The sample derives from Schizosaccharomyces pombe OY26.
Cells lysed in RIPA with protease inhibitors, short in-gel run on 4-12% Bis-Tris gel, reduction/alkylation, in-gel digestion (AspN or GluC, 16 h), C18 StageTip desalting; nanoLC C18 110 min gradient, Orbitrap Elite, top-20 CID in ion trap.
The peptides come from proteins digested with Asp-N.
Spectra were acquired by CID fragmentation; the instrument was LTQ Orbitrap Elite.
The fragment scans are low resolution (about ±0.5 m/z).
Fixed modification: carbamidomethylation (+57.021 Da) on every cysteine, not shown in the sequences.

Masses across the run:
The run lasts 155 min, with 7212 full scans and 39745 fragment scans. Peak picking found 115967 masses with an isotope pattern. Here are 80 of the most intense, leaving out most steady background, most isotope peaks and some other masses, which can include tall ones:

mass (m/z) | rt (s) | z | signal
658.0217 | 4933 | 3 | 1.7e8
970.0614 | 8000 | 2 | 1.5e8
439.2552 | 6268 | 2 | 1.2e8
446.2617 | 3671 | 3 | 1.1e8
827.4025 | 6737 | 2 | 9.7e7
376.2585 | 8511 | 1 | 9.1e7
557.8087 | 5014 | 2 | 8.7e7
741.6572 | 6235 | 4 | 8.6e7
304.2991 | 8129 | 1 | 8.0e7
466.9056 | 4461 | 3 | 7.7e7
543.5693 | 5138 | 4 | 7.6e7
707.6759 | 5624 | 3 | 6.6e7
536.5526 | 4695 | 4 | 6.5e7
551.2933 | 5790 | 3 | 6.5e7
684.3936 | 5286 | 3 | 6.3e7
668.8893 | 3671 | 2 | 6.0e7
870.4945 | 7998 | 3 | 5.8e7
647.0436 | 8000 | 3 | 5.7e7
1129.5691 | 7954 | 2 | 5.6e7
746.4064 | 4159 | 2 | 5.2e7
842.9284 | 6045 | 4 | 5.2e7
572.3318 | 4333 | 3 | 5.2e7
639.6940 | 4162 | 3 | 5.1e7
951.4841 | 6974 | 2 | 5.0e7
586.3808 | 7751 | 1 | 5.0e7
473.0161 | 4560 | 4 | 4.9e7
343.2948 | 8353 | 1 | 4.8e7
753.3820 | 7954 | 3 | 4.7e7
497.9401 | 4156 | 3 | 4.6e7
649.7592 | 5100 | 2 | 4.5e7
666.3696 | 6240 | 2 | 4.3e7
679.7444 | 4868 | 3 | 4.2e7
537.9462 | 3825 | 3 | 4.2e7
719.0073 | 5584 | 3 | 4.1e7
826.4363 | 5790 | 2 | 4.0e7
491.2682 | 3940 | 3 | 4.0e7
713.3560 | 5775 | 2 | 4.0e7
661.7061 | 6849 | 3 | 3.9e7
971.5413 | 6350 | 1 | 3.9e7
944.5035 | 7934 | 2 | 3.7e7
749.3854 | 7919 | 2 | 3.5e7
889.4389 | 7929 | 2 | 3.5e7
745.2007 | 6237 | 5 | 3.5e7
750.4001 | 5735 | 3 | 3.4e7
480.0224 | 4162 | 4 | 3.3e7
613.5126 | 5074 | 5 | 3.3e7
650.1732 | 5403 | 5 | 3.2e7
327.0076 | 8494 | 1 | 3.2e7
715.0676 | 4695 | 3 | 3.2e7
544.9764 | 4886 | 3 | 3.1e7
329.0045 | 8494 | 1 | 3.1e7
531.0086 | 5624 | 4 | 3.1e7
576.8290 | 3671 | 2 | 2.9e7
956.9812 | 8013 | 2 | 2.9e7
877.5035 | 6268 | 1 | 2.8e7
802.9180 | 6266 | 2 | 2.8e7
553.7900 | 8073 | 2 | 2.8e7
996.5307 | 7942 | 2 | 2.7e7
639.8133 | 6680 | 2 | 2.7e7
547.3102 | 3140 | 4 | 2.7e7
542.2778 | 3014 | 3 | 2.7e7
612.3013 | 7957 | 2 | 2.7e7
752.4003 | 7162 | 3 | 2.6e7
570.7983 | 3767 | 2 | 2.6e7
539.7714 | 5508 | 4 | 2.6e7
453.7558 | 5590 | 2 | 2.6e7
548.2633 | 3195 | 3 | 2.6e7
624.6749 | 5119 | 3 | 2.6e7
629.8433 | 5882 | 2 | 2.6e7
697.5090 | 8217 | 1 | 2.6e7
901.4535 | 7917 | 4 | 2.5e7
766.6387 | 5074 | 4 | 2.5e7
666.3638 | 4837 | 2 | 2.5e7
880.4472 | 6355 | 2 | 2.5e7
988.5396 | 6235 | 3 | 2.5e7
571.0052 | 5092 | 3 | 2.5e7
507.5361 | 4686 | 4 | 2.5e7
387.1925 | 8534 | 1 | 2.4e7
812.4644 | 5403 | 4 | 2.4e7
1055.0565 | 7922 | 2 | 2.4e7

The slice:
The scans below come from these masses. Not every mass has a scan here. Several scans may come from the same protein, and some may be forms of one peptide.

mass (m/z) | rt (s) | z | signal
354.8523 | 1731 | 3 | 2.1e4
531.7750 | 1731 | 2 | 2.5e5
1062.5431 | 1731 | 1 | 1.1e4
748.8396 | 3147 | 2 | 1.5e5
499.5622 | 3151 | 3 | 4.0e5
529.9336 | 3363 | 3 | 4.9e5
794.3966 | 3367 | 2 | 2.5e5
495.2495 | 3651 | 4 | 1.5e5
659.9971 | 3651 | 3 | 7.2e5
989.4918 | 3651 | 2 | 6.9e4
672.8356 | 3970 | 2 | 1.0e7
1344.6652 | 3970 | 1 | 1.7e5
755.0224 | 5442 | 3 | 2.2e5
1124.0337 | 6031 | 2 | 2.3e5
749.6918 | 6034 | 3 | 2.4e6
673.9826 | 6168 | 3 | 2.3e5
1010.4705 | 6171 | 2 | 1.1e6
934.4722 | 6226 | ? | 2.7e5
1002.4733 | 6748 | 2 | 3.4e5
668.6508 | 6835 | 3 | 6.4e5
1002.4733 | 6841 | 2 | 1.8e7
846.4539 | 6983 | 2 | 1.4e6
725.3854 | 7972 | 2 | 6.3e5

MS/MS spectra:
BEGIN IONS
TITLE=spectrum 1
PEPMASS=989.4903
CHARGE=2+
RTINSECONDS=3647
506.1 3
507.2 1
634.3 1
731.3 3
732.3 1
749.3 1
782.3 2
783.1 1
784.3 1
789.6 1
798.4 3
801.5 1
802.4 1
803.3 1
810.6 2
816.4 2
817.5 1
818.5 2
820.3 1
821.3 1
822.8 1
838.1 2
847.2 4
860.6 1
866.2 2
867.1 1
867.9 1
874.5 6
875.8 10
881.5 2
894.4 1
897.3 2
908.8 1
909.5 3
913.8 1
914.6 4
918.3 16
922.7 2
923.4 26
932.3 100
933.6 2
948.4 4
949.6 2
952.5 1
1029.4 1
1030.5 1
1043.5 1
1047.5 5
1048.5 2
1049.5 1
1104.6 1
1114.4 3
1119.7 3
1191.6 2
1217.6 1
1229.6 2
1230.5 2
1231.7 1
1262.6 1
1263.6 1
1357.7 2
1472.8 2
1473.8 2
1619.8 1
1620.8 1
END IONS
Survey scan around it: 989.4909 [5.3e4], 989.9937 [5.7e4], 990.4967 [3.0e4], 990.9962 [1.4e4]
First choice: DKFDKDAKVGSATAEEGIP 0.99
Peak identities:
| m/z | ion |
|---|---|
| 506.1 | b4+ |
| 507.2 | b4+ M+1 |
| 731.3 | b6-H2O+ |
| 874.5 | y9+ |
| 875.8 | b17++ |
| 932.3 | y18++ or b18++ |
| 948.4 | b8+ |
| 1047.5 | b9+ |
| 1048.5 | b9+ M+1 |
| 1229.6 | y13+ |
| 1472.8 | y15+ |
| 1473.8 | y15+ M+1 |

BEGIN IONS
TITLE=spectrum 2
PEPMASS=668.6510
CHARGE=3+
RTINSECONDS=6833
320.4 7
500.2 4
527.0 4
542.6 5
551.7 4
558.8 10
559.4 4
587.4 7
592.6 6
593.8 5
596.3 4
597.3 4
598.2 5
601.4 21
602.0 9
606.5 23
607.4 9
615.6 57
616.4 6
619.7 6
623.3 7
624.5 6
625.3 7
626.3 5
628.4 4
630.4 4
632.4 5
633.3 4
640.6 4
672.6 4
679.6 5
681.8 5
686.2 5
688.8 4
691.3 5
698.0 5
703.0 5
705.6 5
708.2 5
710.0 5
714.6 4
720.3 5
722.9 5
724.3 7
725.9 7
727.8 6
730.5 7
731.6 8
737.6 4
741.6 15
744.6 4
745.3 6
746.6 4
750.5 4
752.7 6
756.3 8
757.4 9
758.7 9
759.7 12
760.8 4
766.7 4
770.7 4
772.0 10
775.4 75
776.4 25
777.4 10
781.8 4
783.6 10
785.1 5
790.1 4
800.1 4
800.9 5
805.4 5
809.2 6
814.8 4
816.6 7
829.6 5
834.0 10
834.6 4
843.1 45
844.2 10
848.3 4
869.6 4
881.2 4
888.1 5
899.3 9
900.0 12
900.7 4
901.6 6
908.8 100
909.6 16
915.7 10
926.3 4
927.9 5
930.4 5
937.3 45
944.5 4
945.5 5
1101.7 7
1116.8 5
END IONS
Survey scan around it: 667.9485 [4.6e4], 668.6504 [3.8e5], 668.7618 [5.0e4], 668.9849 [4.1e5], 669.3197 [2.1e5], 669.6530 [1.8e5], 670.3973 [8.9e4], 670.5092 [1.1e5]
First choice: DAKVGSATAEEGIPDGWMGL 0.99
Peak identities:
| m/z | ion |
|---|---|
| 558.8 | b12++ |
| 601.4 | a7+ |
| 606.5 | b13-H2O++ |
| 615.6 | b13++ |
| 730.5 | b8+ |
| 757.4 | y7-H2O+ |
| 775.4 | y7+ |
| 776.4 | y7+ M+1 |
| 834.0 | b17-H2O++ |
| 843.1 | b17++ |
| 899.3 | b18-H2O++ |
| 908.8 | b18++ |
| 930.4 | b10+ |
| 937.3 | b19++ |

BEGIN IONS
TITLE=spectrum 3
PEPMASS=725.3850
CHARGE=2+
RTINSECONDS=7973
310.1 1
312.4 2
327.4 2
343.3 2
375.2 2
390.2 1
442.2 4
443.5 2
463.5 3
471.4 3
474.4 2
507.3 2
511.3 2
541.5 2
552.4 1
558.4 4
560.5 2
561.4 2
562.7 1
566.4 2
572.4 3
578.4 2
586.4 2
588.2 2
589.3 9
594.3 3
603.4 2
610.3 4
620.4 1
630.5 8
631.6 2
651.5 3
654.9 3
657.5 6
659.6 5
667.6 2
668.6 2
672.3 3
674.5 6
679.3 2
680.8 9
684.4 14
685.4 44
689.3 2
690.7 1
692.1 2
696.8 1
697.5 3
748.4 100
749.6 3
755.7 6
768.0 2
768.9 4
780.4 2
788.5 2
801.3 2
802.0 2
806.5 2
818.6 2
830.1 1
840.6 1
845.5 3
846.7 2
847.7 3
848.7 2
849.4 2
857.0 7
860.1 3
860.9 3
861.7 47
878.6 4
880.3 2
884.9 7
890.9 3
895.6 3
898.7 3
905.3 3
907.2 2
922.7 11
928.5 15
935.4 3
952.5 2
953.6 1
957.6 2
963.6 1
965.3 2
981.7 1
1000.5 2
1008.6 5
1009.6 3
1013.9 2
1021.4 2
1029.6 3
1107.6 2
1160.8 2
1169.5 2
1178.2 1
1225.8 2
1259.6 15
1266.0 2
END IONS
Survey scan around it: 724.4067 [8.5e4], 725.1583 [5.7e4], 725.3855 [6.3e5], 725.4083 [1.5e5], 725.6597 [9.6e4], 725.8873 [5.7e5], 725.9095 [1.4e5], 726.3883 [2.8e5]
First choice: NVEVFLPVDFVTA 0.99
Peak identities:
| m/z | ion |
|---|---|
| 343.3 | b3+ |
| 442.2 | b4+ |
| 589.3 | b5+ |
| 651.5 | y6+ |
| 684.4 | b6-H2O+ |
| 685.4 | b6-NH3+ |
| 748.4 | y7+ |
| 861.7 | y8+ |
| 1008.6 | y9+ |
| 1009.6 | y9+ M+1 |
| 1259.6 | b11+ |

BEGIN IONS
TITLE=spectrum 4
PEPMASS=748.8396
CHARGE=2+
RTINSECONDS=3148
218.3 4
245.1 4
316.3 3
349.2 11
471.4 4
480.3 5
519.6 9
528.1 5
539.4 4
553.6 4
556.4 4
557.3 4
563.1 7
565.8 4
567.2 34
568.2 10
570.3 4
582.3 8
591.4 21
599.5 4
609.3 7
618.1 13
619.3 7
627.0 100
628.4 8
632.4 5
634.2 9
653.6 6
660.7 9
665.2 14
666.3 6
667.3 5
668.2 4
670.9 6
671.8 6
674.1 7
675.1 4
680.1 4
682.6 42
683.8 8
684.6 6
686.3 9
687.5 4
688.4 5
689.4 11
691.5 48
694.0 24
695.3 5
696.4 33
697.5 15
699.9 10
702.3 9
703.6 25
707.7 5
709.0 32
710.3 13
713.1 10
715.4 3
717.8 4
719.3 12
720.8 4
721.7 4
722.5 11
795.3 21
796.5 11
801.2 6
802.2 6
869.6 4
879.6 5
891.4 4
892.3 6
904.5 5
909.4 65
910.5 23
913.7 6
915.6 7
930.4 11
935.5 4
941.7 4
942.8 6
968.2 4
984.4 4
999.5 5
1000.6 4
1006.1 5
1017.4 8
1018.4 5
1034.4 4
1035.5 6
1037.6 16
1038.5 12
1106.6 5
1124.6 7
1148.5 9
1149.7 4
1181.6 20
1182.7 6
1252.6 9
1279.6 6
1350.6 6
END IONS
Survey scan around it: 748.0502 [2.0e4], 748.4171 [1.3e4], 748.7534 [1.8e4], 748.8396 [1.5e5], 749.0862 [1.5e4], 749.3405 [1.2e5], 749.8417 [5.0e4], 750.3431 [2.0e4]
First choice: DEAGSKNVESMMAK 0.99
Peak identities:
| m/z | ion |
|---|---|
| 218.3 | y2+ |
| 245.1 | b2+ |
| 349.2 | y3+ |
| 480.3 | y4+ |
| 519.6 | y9++ |
| 567.2 | y5+ |
| 568.2 | y5+ M+1 |
| 570.3 | b6-H2O+ |
| 582.3 | y11-H2O++ |
| 591.4 | y11++ |
| 627.0 | y12++ |
| 682.6 | y13-H2O++ |
| 691.5 | y13++ |
| 696.4 | y6+ |
| 697.5 | y6+ M+1 |
| 702.3 | b7+ |
| 795.3 | y7+ |
| 891.4 | y8-H2O+ |
| 909.4 | y8+ |
| 910.5 | y8+ M+1 |
| 930.4 | b9+ |
| 999.5 | b10-H2O+ |
| 1017.4 | b10+ |
| 1018.4 | b10+ M+1 |
| 1037.6 | y9+ |
| 1038.5 | y9+ M+1 |
| 1106.6 | y10-H2O+ |
| 1124.6 | y10+ |
| 1148.5 | b11+ |
| 1149.7 | b11+ M+1 |
| 1181.6 | y11+ |
| 1182.7 | y11+ M+1 |
| 1252.6 | y12+ |
| 1279.6 | b12+ |
| 1350.6 | b13+ |

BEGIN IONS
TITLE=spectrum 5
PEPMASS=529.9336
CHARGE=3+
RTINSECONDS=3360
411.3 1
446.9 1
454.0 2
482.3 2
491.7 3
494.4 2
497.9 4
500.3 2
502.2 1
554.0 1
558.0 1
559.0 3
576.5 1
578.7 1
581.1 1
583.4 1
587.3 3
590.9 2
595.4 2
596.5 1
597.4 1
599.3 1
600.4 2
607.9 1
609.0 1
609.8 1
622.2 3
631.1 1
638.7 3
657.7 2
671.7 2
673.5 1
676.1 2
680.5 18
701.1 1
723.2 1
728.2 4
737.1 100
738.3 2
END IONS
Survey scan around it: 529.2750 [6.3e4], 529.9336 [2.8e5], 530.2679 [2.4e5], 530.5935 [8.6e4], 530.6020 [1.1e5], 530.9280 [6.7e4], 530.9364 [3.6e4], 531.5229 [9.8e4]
First choice: DKDAKVGSATAEEGIP 0.90
Peak identities:
| m/z | ion |
|---|---|
| 587.3 | b12++ |
| 680.5 | b14++ |
| 737.1 | y15++ or b15++ |

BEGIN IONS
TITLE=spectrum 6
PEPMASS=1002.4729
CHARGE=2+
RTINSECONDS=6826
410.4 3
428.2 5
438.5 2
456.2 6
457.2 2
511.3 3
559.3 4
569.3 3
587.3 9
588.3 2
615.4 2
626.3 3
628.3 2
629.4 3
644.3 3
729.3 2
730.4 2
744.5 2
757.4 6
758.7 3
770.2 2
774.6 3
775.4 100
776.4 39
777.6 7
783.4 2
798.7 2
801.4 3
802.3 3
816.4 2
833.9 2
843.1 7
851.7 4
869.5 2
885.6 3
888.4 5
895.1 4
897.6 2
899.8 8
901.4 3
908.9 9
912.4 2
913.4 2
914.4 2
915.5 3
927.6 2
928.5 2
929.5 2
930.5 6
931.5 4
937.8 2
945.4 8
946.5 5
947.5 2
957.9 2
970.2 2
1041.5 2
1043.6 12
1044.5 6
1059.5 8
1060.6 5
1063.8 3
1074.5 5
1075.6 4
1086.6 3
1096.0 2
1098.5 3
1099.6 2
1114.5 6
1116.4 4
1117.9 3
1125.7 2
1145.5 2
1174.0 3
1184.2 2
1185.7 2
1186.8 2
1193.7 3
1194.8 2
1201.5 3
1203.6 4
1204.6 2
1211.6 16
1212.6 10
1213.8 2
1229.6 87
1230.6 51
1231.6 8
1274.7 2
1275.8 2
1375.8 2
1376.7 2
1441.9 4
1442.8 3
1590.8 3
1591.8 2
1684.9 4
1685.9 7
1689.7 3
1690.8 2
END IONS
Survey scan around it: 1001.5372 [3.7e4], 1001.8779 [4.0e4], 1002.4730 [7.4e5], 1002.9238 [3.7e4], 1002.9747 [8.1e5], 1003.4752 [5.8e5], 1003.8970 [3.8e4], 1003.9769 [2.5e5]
The same neutral mass as scan 2, in a different charge state and at about the same time. Shared peaks include scan 2's b8+, b10+ and y7+.
First choice: DAKVGSATAEEGIPDGWMGL 0.99
Peak identities:
| m/z | ion |
|---|---|
| 629.4 | b7+ |
| 730.4 | b8+ |
| 757.4 | y7-H2O+ |
| 775.4 | y7+ |
| 776.4 | y7+ M+1 |
| 801.4 | b9+ |
| 888.4 | y8+ |
| 912.4 | b10-H2O+ |
| 930.5 | b10+ |
| 931.5 | b10+ M+1 |
| 945.4 | y9+ |
| 946.5 | y9+ M+1 |
| 1041.5 | b11-H2O+ |
| 1059.5 | b11+ |
| 1060.6 | b11+ M+1 |
| 1074.5 | y10+ |
| 1075.6 | y10+ M+1 |
| 1098.5 | b12-H2O+ |
| 1099.6 | b12-H2O+ M+1 |
| 1116.4 | b12+ |
| 1203.6 | y11+ |
| 1204.6 | y11+ M+1 |
| 1211.6 | b13-H2O+ |
| 1229.6 | b13+ |
| 1230.6 | b13+ M+1 |
| 1274.7 | y12+ |
| 1275.8 | y12+ M+1 |
| 1375.8 | y13+ |
| 1376.7 | y13+ M+1 |
| 1590.8 | y16+ |
| 1591.8 | y16+ M+1 |
| 1684.9 | b17+ |
| 1689.7 | y17+ |
| 1690.8 | y17+ M+1 |

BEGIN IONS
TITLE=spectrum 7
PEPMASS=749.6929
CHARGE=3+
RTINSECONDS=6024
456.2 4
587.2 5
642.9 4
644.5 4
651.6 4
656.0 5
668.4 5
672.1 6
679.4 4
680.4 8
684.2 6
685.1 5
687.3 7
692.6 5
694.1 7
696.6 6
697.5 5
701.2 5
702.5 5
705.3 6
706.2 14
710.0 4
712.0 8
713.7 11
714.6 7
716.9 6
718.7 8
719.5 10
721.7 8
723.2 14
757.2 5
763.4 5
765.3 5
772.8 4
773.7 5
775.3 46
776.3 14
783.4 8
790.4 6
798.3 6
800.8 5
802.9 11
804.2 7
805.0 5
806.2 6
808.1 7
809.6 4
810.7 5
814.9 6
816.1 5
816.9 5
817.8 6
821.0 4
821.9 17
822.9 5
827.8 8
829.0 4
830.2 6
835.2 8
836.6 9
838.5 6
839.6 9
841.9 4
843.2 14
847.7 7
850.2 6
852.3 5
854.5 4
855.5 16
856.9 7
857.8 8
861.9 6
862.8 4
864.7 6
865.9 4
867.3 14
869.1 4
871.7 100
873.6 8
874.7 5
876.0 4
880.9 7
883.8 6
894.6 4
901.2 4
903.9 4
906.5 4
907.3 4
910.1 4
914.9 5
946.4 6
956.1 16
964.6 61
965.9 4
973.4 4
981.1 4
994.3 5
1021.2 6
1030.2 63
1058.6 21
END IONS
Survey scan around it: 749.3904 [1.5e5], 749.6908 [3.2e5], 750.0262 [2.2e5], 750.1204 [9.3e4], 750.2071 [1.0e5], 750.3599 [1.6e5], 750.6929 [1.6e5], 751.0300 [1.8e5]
Against scan 2, this peptide measures about 243.13 Da heavier. Shared peaks include that scan's y7+. Moved by the same mass, divided by the ion's charge: that scan's b17++ to 964.6 (b19++ here), b18++ to 1030.2 (b20++ here), b19++ to 1058.6 (b21++ here).
First choice: DKDAKVGSATAEEGIPDGWMGL 0.99
Peak identities:
| m/z | ion |
|---|---|
| 706.2 | b21+++ |
| 775.3 | y7+ |
| 776.3 | y7+ M+1 |
| 843.2 | b17++ |
| 855.5 | b9-NH3+ |
| 871.7 | b18++ |
| 964.6 | b19++ |
| 1030.2 | b20++ |
| 1058.6 | b21++ |

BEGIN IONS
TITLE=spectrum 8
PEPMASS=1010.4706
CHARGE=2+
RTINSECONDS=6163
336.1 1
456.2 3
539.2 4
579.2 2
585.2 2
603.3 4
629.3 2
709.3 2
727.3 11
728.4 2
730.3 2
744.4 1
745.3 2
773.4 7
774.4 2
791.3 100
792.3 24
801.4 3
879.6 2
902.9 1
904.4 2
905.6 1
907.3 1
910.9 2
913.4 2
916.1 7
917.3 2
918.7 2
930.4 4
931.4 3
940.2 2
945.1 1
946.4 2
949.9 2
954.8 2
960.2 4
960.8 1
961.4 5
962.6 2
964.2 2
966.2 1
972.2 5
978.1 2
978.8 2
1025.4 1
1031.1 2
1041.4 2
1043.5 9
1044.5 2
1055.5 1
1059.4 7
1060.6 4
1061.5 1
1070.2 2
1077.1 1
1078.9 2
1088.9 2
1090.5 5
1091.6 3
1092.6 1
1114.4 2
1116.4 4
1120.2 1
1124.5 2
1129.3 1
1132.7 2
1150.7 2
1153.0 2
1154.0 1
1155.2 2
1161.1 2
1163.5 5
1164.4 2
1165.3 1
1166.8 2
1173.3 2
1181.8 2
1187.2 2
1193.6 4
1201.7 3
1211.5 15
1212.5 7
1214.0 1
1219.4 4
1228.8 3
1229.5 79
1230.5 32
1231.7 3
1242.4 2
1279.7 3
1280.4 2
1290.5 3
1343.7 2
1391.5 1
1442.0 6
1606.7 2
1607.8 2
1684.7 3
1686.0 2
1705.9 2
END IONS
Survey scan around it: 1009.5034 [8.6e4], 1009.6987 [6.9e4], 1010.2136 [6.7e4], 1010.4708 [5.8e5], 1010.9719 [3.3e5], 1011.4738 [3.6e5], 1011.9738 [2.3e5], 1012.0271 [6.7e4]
Against scan 6, this peptide measures about 16.00 Da heavier. The peaks in common include scan 6's b8+, b9+, b10+, b11+, b12+, b13+ and b17+. Shifted by that mass: scan 6's y7+ to 791.3, y8+ to 904.4, y9+ to 961.4, y10+ to 1090.5, y11+ to 1219.4.
First choice: DAKVGSATAEEGIPDGWM[Oxidation]GL 0.99
Peak identities:
| m/z | ion |
|---|---|
| 579.2 | y5+ |
| 730.3 | b8+ |
| 773.4 | a9+ |
| 791.3 | y7+ |
| 792.3 | y7+ M+1 |
| 801.4 | b9+ |
| 904.4 | y8+ |
| 905.6 | y8+ M+1 |
| 913.4 | b10-NH3+ |
| 930.4 | b10+ |
| 931.4 | b10+ M+1 |
| 961.4 | y9+ |
| 1041.4 | b11-H2O+ |
| 1059.4 | b11+ |
| 1090.5 | y10+ |
| 1091.6 | y10+ M+1 |
| 1116.4 | b12+ |
| 1211.5 | b13-H2O+ |
| 1219.4 | y11+ |
| 1229.5 | b13+ |
| 1230.5 | b13+ M+1 |
| 1290.5 | y12+ |
| 1606.7 | y16+ |
| 1607.8 | y16+ M+1 |
| 1684.7 | b17+ |
| 1705.9 | y17+ |

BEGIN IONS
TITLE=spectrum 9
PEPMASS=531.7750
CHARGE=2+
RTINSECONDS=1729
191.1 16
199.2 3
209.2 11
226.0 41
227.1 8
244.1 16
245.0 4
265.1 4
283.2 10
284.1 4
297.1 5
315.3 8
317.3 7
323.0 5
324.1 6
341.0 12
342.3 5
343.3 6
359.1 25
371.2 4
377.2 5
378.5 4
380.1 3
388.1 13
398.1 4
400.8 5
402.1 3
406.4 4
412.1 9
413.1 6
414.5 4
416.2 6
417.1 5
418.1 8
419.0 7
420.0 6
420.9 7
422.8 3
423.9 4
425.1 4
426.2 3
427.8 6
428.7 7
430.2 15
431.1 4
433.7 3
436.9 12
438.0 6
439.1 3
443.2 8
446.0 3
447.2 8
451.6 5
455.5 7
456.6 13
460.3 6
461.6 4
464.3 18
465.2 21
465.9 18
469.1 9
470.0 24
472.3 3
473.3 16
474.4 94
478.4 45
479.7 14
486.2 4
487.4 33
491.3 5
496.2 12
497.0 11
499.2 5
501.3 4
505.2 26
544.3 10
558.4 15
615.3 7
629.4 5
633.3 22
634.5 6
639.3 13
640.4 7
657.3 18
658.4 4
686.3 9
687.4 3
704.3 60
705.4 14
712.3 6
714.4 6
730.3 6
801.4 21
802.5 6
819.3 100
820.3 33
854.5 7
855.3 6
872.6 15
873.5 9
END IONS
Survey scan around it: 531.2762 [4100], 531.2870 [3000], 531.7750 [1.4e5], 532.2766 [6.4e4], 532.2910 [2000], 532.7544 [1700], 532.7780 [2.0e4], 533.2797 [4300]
First choice: DKDAKVGSATA 0.99
Peak identities:
| m/z | ion |
|---|---|
| 191.1 | y2+ |
| 226.0 | b2-H2O+ |
| 244.1 | b2+ |
| 359.1 | b3+ |
| 388.1 | y5-H2O+ |
| 412.1 | b4-H2O+ |
| 430.2 | b4+ |
| 431.1 | b4+ M+1 |
| 474.4 | y10++ |
| 487.4 | b10++ |
| 505.2 | y6+ |
| 615.3 | y7-H2O+ |
| 633.3 | y7+ |
| 639.3 | b6-H2O+ |
| 640.4 | b6-H2O+ M+1 |
| 657.3 | b6+ |
| 658.4 | b6+ M+1 |
| 686.3 | y8-H2O+ or a7+ |
| 704.3 | y8+ |
| 705.4 | y8+ M+1 |
| 714.4 | b7+ |
| 801.4 | b8+ |
| 802.5 | b8+ M+1 |
| 819.3 | y9+ |
| 820.3 | y9+ M+1 |
| 854.5 | b9-H2O+ |
| 872.6 | b9+ |
| 873.5 | b9+ M+1 |

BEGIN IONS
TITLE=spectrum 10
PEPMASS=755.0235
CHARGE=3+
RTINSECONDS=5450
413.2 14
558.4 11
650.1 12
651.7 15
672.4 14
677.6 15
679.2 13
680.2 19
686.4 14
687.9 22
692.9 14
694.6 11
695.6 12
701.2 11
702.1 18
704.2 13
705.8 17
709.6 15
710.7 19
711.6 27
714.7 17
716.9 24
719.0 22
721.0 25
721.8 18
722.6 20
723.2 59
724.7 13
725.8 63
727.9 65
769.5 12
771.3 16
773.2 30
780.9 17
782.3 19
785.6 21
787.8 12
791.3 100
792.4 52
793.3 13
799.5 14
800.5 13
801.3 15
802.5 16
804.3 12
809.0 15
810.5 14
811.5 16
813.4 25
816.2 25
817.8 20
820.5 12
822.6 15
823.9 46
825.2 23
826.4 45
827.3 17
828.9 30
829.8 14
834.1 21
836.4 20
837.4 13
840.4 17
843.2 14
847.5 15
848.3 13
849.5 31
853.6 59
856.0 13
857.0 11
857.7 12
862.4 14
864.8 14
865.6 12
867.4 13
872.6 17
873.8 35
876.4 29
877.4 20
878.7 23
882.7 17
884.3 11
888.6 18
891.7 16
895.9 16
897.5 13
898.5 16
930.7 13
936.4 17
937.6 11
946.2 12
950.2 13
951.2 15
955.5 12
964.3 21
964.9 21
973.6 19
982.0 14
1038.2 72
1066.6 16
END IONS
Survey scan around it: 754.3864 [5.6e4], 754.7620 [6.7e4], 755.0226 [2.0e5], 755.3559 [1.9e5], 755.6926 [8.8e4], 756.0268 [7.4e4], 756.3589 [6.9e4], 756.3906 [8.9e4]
Relative to scan 7, the neutral mass is about 15.99 Da heavier. Moved by the same mass, divided by the ion's charge: that scan's b20++ to 1038.2, b21++ to 1066.6, y7+ to 791.3.
First choice: DKDAKVGSATAEEGIPDGWM[Oxidation]GL 0.99
Peak identities:
| m/z | ion |
|---|---|
| 558.4 | b5+ |
| 727.9 | b15-H2O++ |
| 785.6 | b16++ |
| 791.3 | y7+ |
| 792.4 | y7+ M+1 |
| 801.3 | b8+ |
| 973.6 | b10+ |
| 1038.2 | b20++ |
| 1066.6 | b21++ |

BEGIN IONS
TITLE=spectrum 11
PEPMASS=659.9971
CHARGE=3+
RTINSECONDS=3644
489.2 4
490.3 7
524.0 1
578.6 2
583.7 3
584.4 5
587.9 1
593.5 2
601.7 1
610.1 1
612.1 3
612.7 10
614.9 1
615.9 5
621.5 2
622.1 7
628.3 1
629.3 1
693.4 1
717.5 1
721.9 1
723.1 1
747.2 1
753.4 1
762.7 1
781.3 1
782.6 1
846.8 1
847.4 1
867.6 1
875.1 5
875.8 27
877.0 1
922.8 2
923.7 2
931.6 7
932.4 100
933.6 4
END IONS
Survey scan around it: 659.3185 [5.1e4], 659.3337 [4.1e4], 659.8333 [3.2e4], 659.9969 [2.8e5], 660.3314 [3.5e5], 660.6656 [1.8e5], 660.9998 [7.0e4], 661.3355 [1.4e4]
First choice: DKFDKDAKVGSATAEEGIP 0.90
Peak identities:
| m/z | ion |
|---|---|
| 489.2 | b4-NH3+ |
| 875.8 | b17++ |
| 932.4 | y18++ or b18++ |

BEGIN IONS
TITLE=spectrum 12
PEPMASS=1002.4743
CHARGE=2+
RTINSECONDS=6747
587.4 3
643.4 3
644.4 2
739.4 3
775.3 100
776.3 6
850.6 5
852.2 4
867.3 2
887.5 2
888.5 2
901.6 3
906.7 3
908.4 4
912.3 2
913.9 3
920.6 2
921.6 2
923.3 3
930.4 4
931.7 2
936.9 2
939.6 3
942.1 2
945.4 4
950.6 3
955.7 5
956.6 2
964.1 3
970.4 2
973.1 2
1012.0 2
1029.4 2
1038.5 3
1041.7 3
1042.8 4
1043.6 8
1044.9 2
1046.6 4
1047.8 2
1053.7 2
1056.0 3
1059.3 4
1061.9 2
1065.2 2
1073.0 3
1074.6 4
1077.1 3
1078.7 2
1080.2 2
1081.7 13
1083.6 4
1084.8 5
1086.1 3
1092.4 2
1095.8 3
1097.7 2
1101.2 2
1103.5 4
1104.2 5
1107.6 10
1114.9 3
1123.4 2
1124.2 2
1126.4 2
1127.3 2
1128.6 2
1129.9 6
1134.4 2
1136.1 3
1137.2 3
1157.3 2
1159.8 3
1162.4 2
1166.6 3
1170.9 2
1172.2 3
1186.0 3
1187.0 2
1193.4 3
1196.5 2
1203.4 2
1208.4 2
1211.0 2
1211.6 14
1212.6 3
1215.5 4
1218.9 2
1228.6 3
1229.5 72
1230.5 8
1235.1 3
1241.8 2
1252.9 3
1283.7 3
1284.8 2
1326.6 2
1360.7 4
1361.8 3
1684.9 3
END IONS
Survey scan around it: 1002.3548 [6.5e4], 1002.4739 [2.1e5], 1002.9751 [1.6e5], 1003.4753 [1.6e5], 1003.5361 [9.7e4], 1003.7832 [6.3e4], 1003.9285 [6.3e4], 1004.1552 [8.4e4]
Same precursor as scan 6. Recurring here: that scan's b10+, b13+, y7+, y8+ and y9+.
First choice: DAKVGSATAEEGIPDGWMGL 0.90
Peak identities:
| m/z | ion |
|---|---|
| 775.3 | y7+ |
| 776.3 | y7+ M+1 |
| 888.5 | y8+ |
| 930.4 | b10+ |
| 945.4 | y9+ |
| 1211.6 | b13-H2O+ |
| 1229.5 | b13+ |
| 1230.5 | b13+ M+1 |
| 1326.6 | b14+ |

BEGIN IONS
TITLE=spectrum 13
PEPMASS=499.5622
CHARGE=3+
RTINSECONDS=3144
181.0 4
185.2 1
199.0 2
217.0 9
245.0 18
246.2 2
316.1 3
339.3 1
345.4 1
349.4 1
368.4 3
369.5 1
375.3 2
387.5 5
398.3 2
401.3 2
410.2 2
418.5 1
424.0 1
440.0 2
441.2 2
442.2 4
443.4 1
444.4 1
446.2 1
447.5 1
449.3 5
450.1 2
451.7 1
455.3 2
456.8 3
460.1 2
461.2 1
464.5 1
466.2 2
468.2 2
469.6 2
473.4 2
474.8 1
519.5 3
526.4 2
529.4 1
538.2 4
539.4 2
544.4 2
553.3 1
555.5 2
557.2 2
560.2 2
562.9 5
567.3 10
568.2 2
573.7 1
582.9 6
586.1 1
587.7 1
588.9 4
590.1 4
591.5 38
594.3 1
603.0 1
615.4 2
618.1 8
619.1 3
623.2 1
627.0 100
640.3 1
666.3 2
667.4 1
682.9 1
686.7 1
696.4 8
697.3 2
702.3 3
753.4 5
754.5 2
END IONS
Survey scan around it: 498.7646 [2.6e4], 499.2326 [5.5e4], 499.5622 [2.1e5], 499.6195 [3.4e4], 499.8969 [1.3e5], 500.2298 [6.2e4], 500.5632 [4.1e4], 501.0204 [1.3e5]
The same neutral mass as scan 4, in a different charge state and at about the same time. Shared peaks include that scan's b2+, b7+, y5+, y6+, y11++ and y12++.
First choice: DEAGSKNVESMMAK 0.99
Peak identities:
| m/z | ion |
|---|---|
| 217.0 | a2+ |
| 245.0 | b2+ |
| 316.1 | b3+ |
| 401.3 | b8++ |
| 442.2 | b5-H2O+ |
| 562.9 | y10++ |
| 567.3 | y5+ |
| 568.2 | y5+ M+1 |
| 591.5 | y11++ |
| 618.1 | y12-H2O++ |
| 627.0 | y12++ |
| 696.4 | y6+ |
| 697.3 | y6+ M+1 |
| 702.3 | b7+ |

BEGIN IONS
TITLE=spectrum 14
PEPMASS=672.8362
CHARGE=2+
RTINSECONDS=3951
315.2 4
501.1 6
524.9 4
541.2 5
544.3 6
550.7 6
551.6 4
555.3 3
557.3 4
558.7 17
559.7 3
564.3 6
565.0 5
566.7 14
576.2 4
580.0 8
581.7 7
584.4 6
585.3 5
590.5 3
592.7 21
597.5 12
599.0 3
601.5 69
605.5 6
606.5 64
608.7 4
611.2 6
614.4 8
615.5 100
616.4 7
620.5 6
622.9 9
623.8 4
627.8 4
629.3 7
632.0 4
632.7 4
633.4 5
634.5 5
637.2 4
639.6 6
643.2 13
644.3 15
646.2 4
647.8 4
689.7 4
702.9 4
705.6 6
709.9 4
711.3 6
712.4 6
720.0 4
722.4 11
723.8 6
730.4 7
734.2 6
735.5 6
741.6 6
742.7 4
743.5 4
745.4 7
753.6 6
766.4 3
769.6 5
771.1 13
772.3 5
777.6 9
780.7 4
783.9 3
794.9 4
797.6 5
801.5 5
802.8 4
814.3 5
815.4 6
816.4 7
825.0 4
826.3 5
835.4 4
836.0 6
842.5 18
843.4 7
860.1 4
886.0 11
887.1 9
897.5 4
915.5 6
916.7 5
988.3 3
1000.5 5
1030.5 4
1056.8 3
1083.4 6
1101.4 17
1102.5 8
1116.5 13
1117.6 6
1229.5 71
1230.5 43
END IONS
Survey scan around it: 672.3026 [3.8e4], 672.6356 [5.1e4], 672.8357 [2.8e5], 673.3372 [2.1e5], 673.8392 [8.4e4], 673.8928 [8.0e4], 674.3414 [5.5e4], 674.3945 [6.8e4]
Against scan 6, this peptide measures about 659.27 Da lighter. The peaks in common include that scan's b7+, b8+, b9+ and b12+. Shifted by that mass: that scan's y11+ to 544.3 (y5+ here), y17+ to 1030.5 (y11+ here).
First choice: DAKVGSATAEEGIP 0.95; or ADKVGSATAEEGIP 0.05
These differ by one swap of neighbours.
Peak identities, taking the likeliest candidate:
| m/z | ion |
|---|---|
| 315.2 | b3+ |
| 544.3 | y5+ |
| 558.7 | b12++ |
| 606.5 | y13-H2O++ or b13-H2O++ |
| 629.3 | b7+ |
| 730.4 | b8+ |
| 801.5 | b9+ |
| 1030.5 | y11+ |
| 1116.5 | b12+ |
| 1117.6 | b12+ M+1 |
| 1229.5 | y13+ or b13+ |

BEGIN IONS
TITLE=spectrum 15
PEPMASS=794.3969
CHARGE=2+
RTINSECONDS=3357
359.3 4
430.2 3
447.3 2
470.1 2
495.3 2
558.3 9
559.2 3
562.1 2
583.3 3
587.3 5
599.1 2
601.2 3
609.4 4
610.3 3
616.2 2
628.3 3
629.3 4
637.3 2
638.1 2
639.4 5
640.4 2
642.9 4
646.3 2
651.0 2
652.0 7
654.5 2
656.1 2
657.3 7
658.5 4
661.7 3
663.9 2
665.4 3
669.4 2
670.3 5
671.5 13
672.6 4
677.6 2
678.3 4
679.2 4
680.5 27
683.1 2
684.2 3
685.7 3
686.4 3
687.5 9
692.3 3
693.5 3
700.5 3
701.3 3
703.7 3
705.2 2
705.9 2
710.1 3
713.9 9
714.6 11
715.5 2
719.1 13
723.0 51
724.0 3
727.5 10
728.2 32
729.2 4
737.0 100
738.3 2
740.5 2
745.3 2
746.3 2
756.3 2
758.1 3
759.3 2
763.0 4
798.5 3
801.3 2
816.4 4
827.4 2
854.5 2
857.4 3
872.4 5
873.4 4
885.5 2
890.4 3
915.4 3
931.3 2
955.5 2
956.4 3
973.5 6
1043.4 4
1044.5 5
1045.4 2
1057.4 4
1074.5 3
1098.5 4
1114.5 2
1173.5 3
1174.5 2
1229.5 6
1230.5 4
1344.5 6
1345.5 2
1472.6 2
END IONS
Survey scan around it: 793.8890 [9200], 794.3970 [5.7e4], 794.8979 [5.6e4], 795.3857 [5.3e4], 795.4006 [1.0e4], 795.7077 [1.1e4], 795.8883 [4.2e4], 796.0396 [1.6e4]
Relative to scan 14, the neutral mass is about 243.12 Da heavier. Shifted by that mass, divided by the ion's charge: that scan's b3+ to 558.3 (b5+ here), b7+ to 872.4 (b9+ here), b8+ to 973.5 (b10+ here), b9+ to 1044.5 (b11+ here), b12++ to 680.5 (b14++ here).
First choice: DKDAKVGSATAEEGIP 0.99
Peak identities:
| m/z | ion |
|---|---|
| 359.3 | b3+ |
| 430.2 | b4+ |
| 558.3 | b5+ |
| 559.2 | b5+ M+1 |
| 629.3 | a6+ |
| 639.4 | b6-H2O+ |
| 657.3 | b6+ |
| 671.5 | b14-H2O++ |
| 680.5 | b14++ |
| 686.4 | a7+ |
| 714.6 | b7+ |
| 715.5 | b7+ M+1 |
| 728.2 | y15-H2O++ or b15-H2O++ |
| 737.0 | y15++ or b15++ |
| 801.3 | b8+ |
| 854.5 | b9-H2O+ |
| 872.4 | b9+ |
| 873.4 | b9+ M+1 |
| 955.5 | b10-H2O+ |
| 956.4 | b10-NH3+ |
| 973.5 | b10+ |
| 1044.5 | b11+ |
| 1045.4 | b11+ M+1 |
| 1173.5 | b12+ |
| 1174.5 | b12+ M+1 |
| 1229.5 | y13+ |
| 1230.5 | y13+ M+1 |

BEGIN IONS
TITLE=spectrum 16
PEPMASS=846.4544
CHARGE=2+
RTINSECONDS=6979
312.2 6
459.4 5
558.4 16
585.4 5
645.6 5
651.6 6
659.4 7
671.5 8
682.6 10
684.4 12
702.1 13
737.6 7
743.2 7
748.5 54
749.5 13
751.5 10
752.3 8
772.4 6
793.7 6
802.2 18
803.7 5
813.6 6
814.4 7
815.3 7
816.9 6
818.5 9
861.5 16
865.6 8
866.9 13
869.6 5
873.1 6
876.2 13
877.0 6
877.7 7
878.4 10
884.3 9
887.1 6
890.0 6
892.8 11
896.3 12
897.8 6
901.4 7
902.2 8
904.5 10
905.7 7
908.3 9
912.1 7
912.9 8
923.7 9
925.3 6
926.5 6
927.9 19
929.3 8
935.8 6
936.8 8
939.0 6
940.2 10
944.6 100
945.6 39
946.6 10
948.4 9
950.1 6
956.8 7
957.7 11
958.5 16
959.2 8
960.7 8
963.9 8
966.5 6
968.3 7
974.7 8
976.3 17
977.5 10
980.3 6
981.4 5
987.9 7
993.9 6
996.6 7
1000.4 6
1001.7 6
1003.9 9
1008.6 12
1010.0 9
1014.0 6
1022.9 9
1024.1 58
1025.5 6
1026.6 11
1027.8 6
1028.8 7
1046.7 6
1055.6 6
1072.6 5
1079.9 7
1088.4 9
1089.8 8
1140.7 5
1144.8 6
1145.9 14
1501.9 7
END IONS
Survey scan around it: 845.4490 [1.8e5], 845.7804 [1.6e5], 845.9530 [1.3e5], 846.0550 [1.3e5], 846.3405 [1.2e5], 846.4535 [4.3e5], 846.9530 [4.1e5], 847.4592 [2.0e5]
Compared with scan 3, the neutral mass is about 242.14 Da heavier. Recurring here: scan 3's y7+, y8+ and y9+. Moved by the same mass: scan 3's b3+ to 585.4 (b5+ here), b4+ to 684.4 (b6+ here), b11+ to 1501.9 (b13+ here).
First choice: KNNVEVFLPVDFVTA 0.99
Peak identities:
| m/z | ion |
|---|---|
| 585.4 | b5+ |
| 684.4 | b6+ |
| 702.1 | b12++ |
| 748.5 | y7+ |
| 749.5 | y7+ M+1 |
| 751.5 | b13++ |
| 802.2 | b14++ |
| 814.4 | b7-NH3+ |
| 861.5 | y8+ |
| 944.6 | b8+ |
| 945.6 | b8+ M+1 |
| 1008.6 | y9+ |
| 1140.7 | b10+ |
| 1501.9 | b13+ |

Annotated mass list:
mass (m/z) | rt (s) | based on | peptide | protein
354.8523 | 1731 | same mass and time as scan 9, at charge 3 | DKDAKVGSATA | pgk1
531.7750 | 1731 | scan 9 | DKDAKVGSATA | pgk1
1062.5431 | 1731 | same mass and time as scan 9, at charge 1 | DKDAKVGSATA | pgk1
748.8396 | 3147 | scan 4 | DEAGSKNVESMMAK | pgk1
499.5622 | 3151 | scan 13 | DEAGSKNVESMMAK | pgk1
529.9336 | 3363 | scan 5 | DKDAKVGSATAEEGIP | pgk1
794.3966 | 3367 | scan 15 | DKDAKVGSATAEEGIP | pgk1
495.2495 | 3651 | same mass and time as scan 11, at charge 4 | DKFDKDAKVGSATAEEGIP | pgk1
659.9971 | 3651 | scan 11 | DKFDKDAKVGSATAEEGIP | pgk1
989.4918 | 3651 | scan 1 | DKFDKDAKVGSATAEEGIP | pgk1
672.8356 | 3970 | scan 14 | DAKVGSATAEEGIP | pgk1
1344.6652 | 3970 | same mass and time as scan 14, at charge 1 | DAKVGSATAEEGIP | pgk1
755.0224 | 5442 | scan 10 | DKDAKVGSATAEEGIPDGWM[Oxidation]GL | pgk1
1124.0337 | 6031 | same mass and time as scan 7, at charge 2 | DKDAKVGSATAEEGIPDGWMGL | pgk1
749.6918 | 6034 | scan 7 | DKDAKVGSATAEEGIPDGWMGL | pgk1
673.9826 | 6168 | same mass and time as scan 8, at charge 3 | DAKVGSATAEEGIPDGWM[Oxidation]GL | pgk1
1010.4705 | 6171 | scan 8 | DAKVGSATAEEGIPDGWM[Oxidation]GL | pgk1
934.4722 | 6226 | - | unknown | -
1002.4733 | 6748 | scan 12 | DAKVGSATAEEGIPDGWMGL | pgk1
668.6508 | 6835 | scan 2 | DAKVGSATAEEGIPDGWMGL | pgk1
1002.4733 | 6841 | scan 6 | DAKVGSATAEEGIPDGWMGL | pgk1
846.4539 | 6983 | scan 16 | KNNVEVFLPVDFVTA | pgk1
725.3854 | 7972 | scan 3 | NVEVFLPVDFVTA | pgk1

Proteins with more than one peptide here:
- Scans 1, 2, 3, 4, 5, 6, 7, 8, 9, 10, 11, 12, 13, 14, 15 and 16: 9 peptides of Phosphoglycerate kinase (pgk1, O60101). These scans cover residues 256-269 and 272-311 of its 414 residues.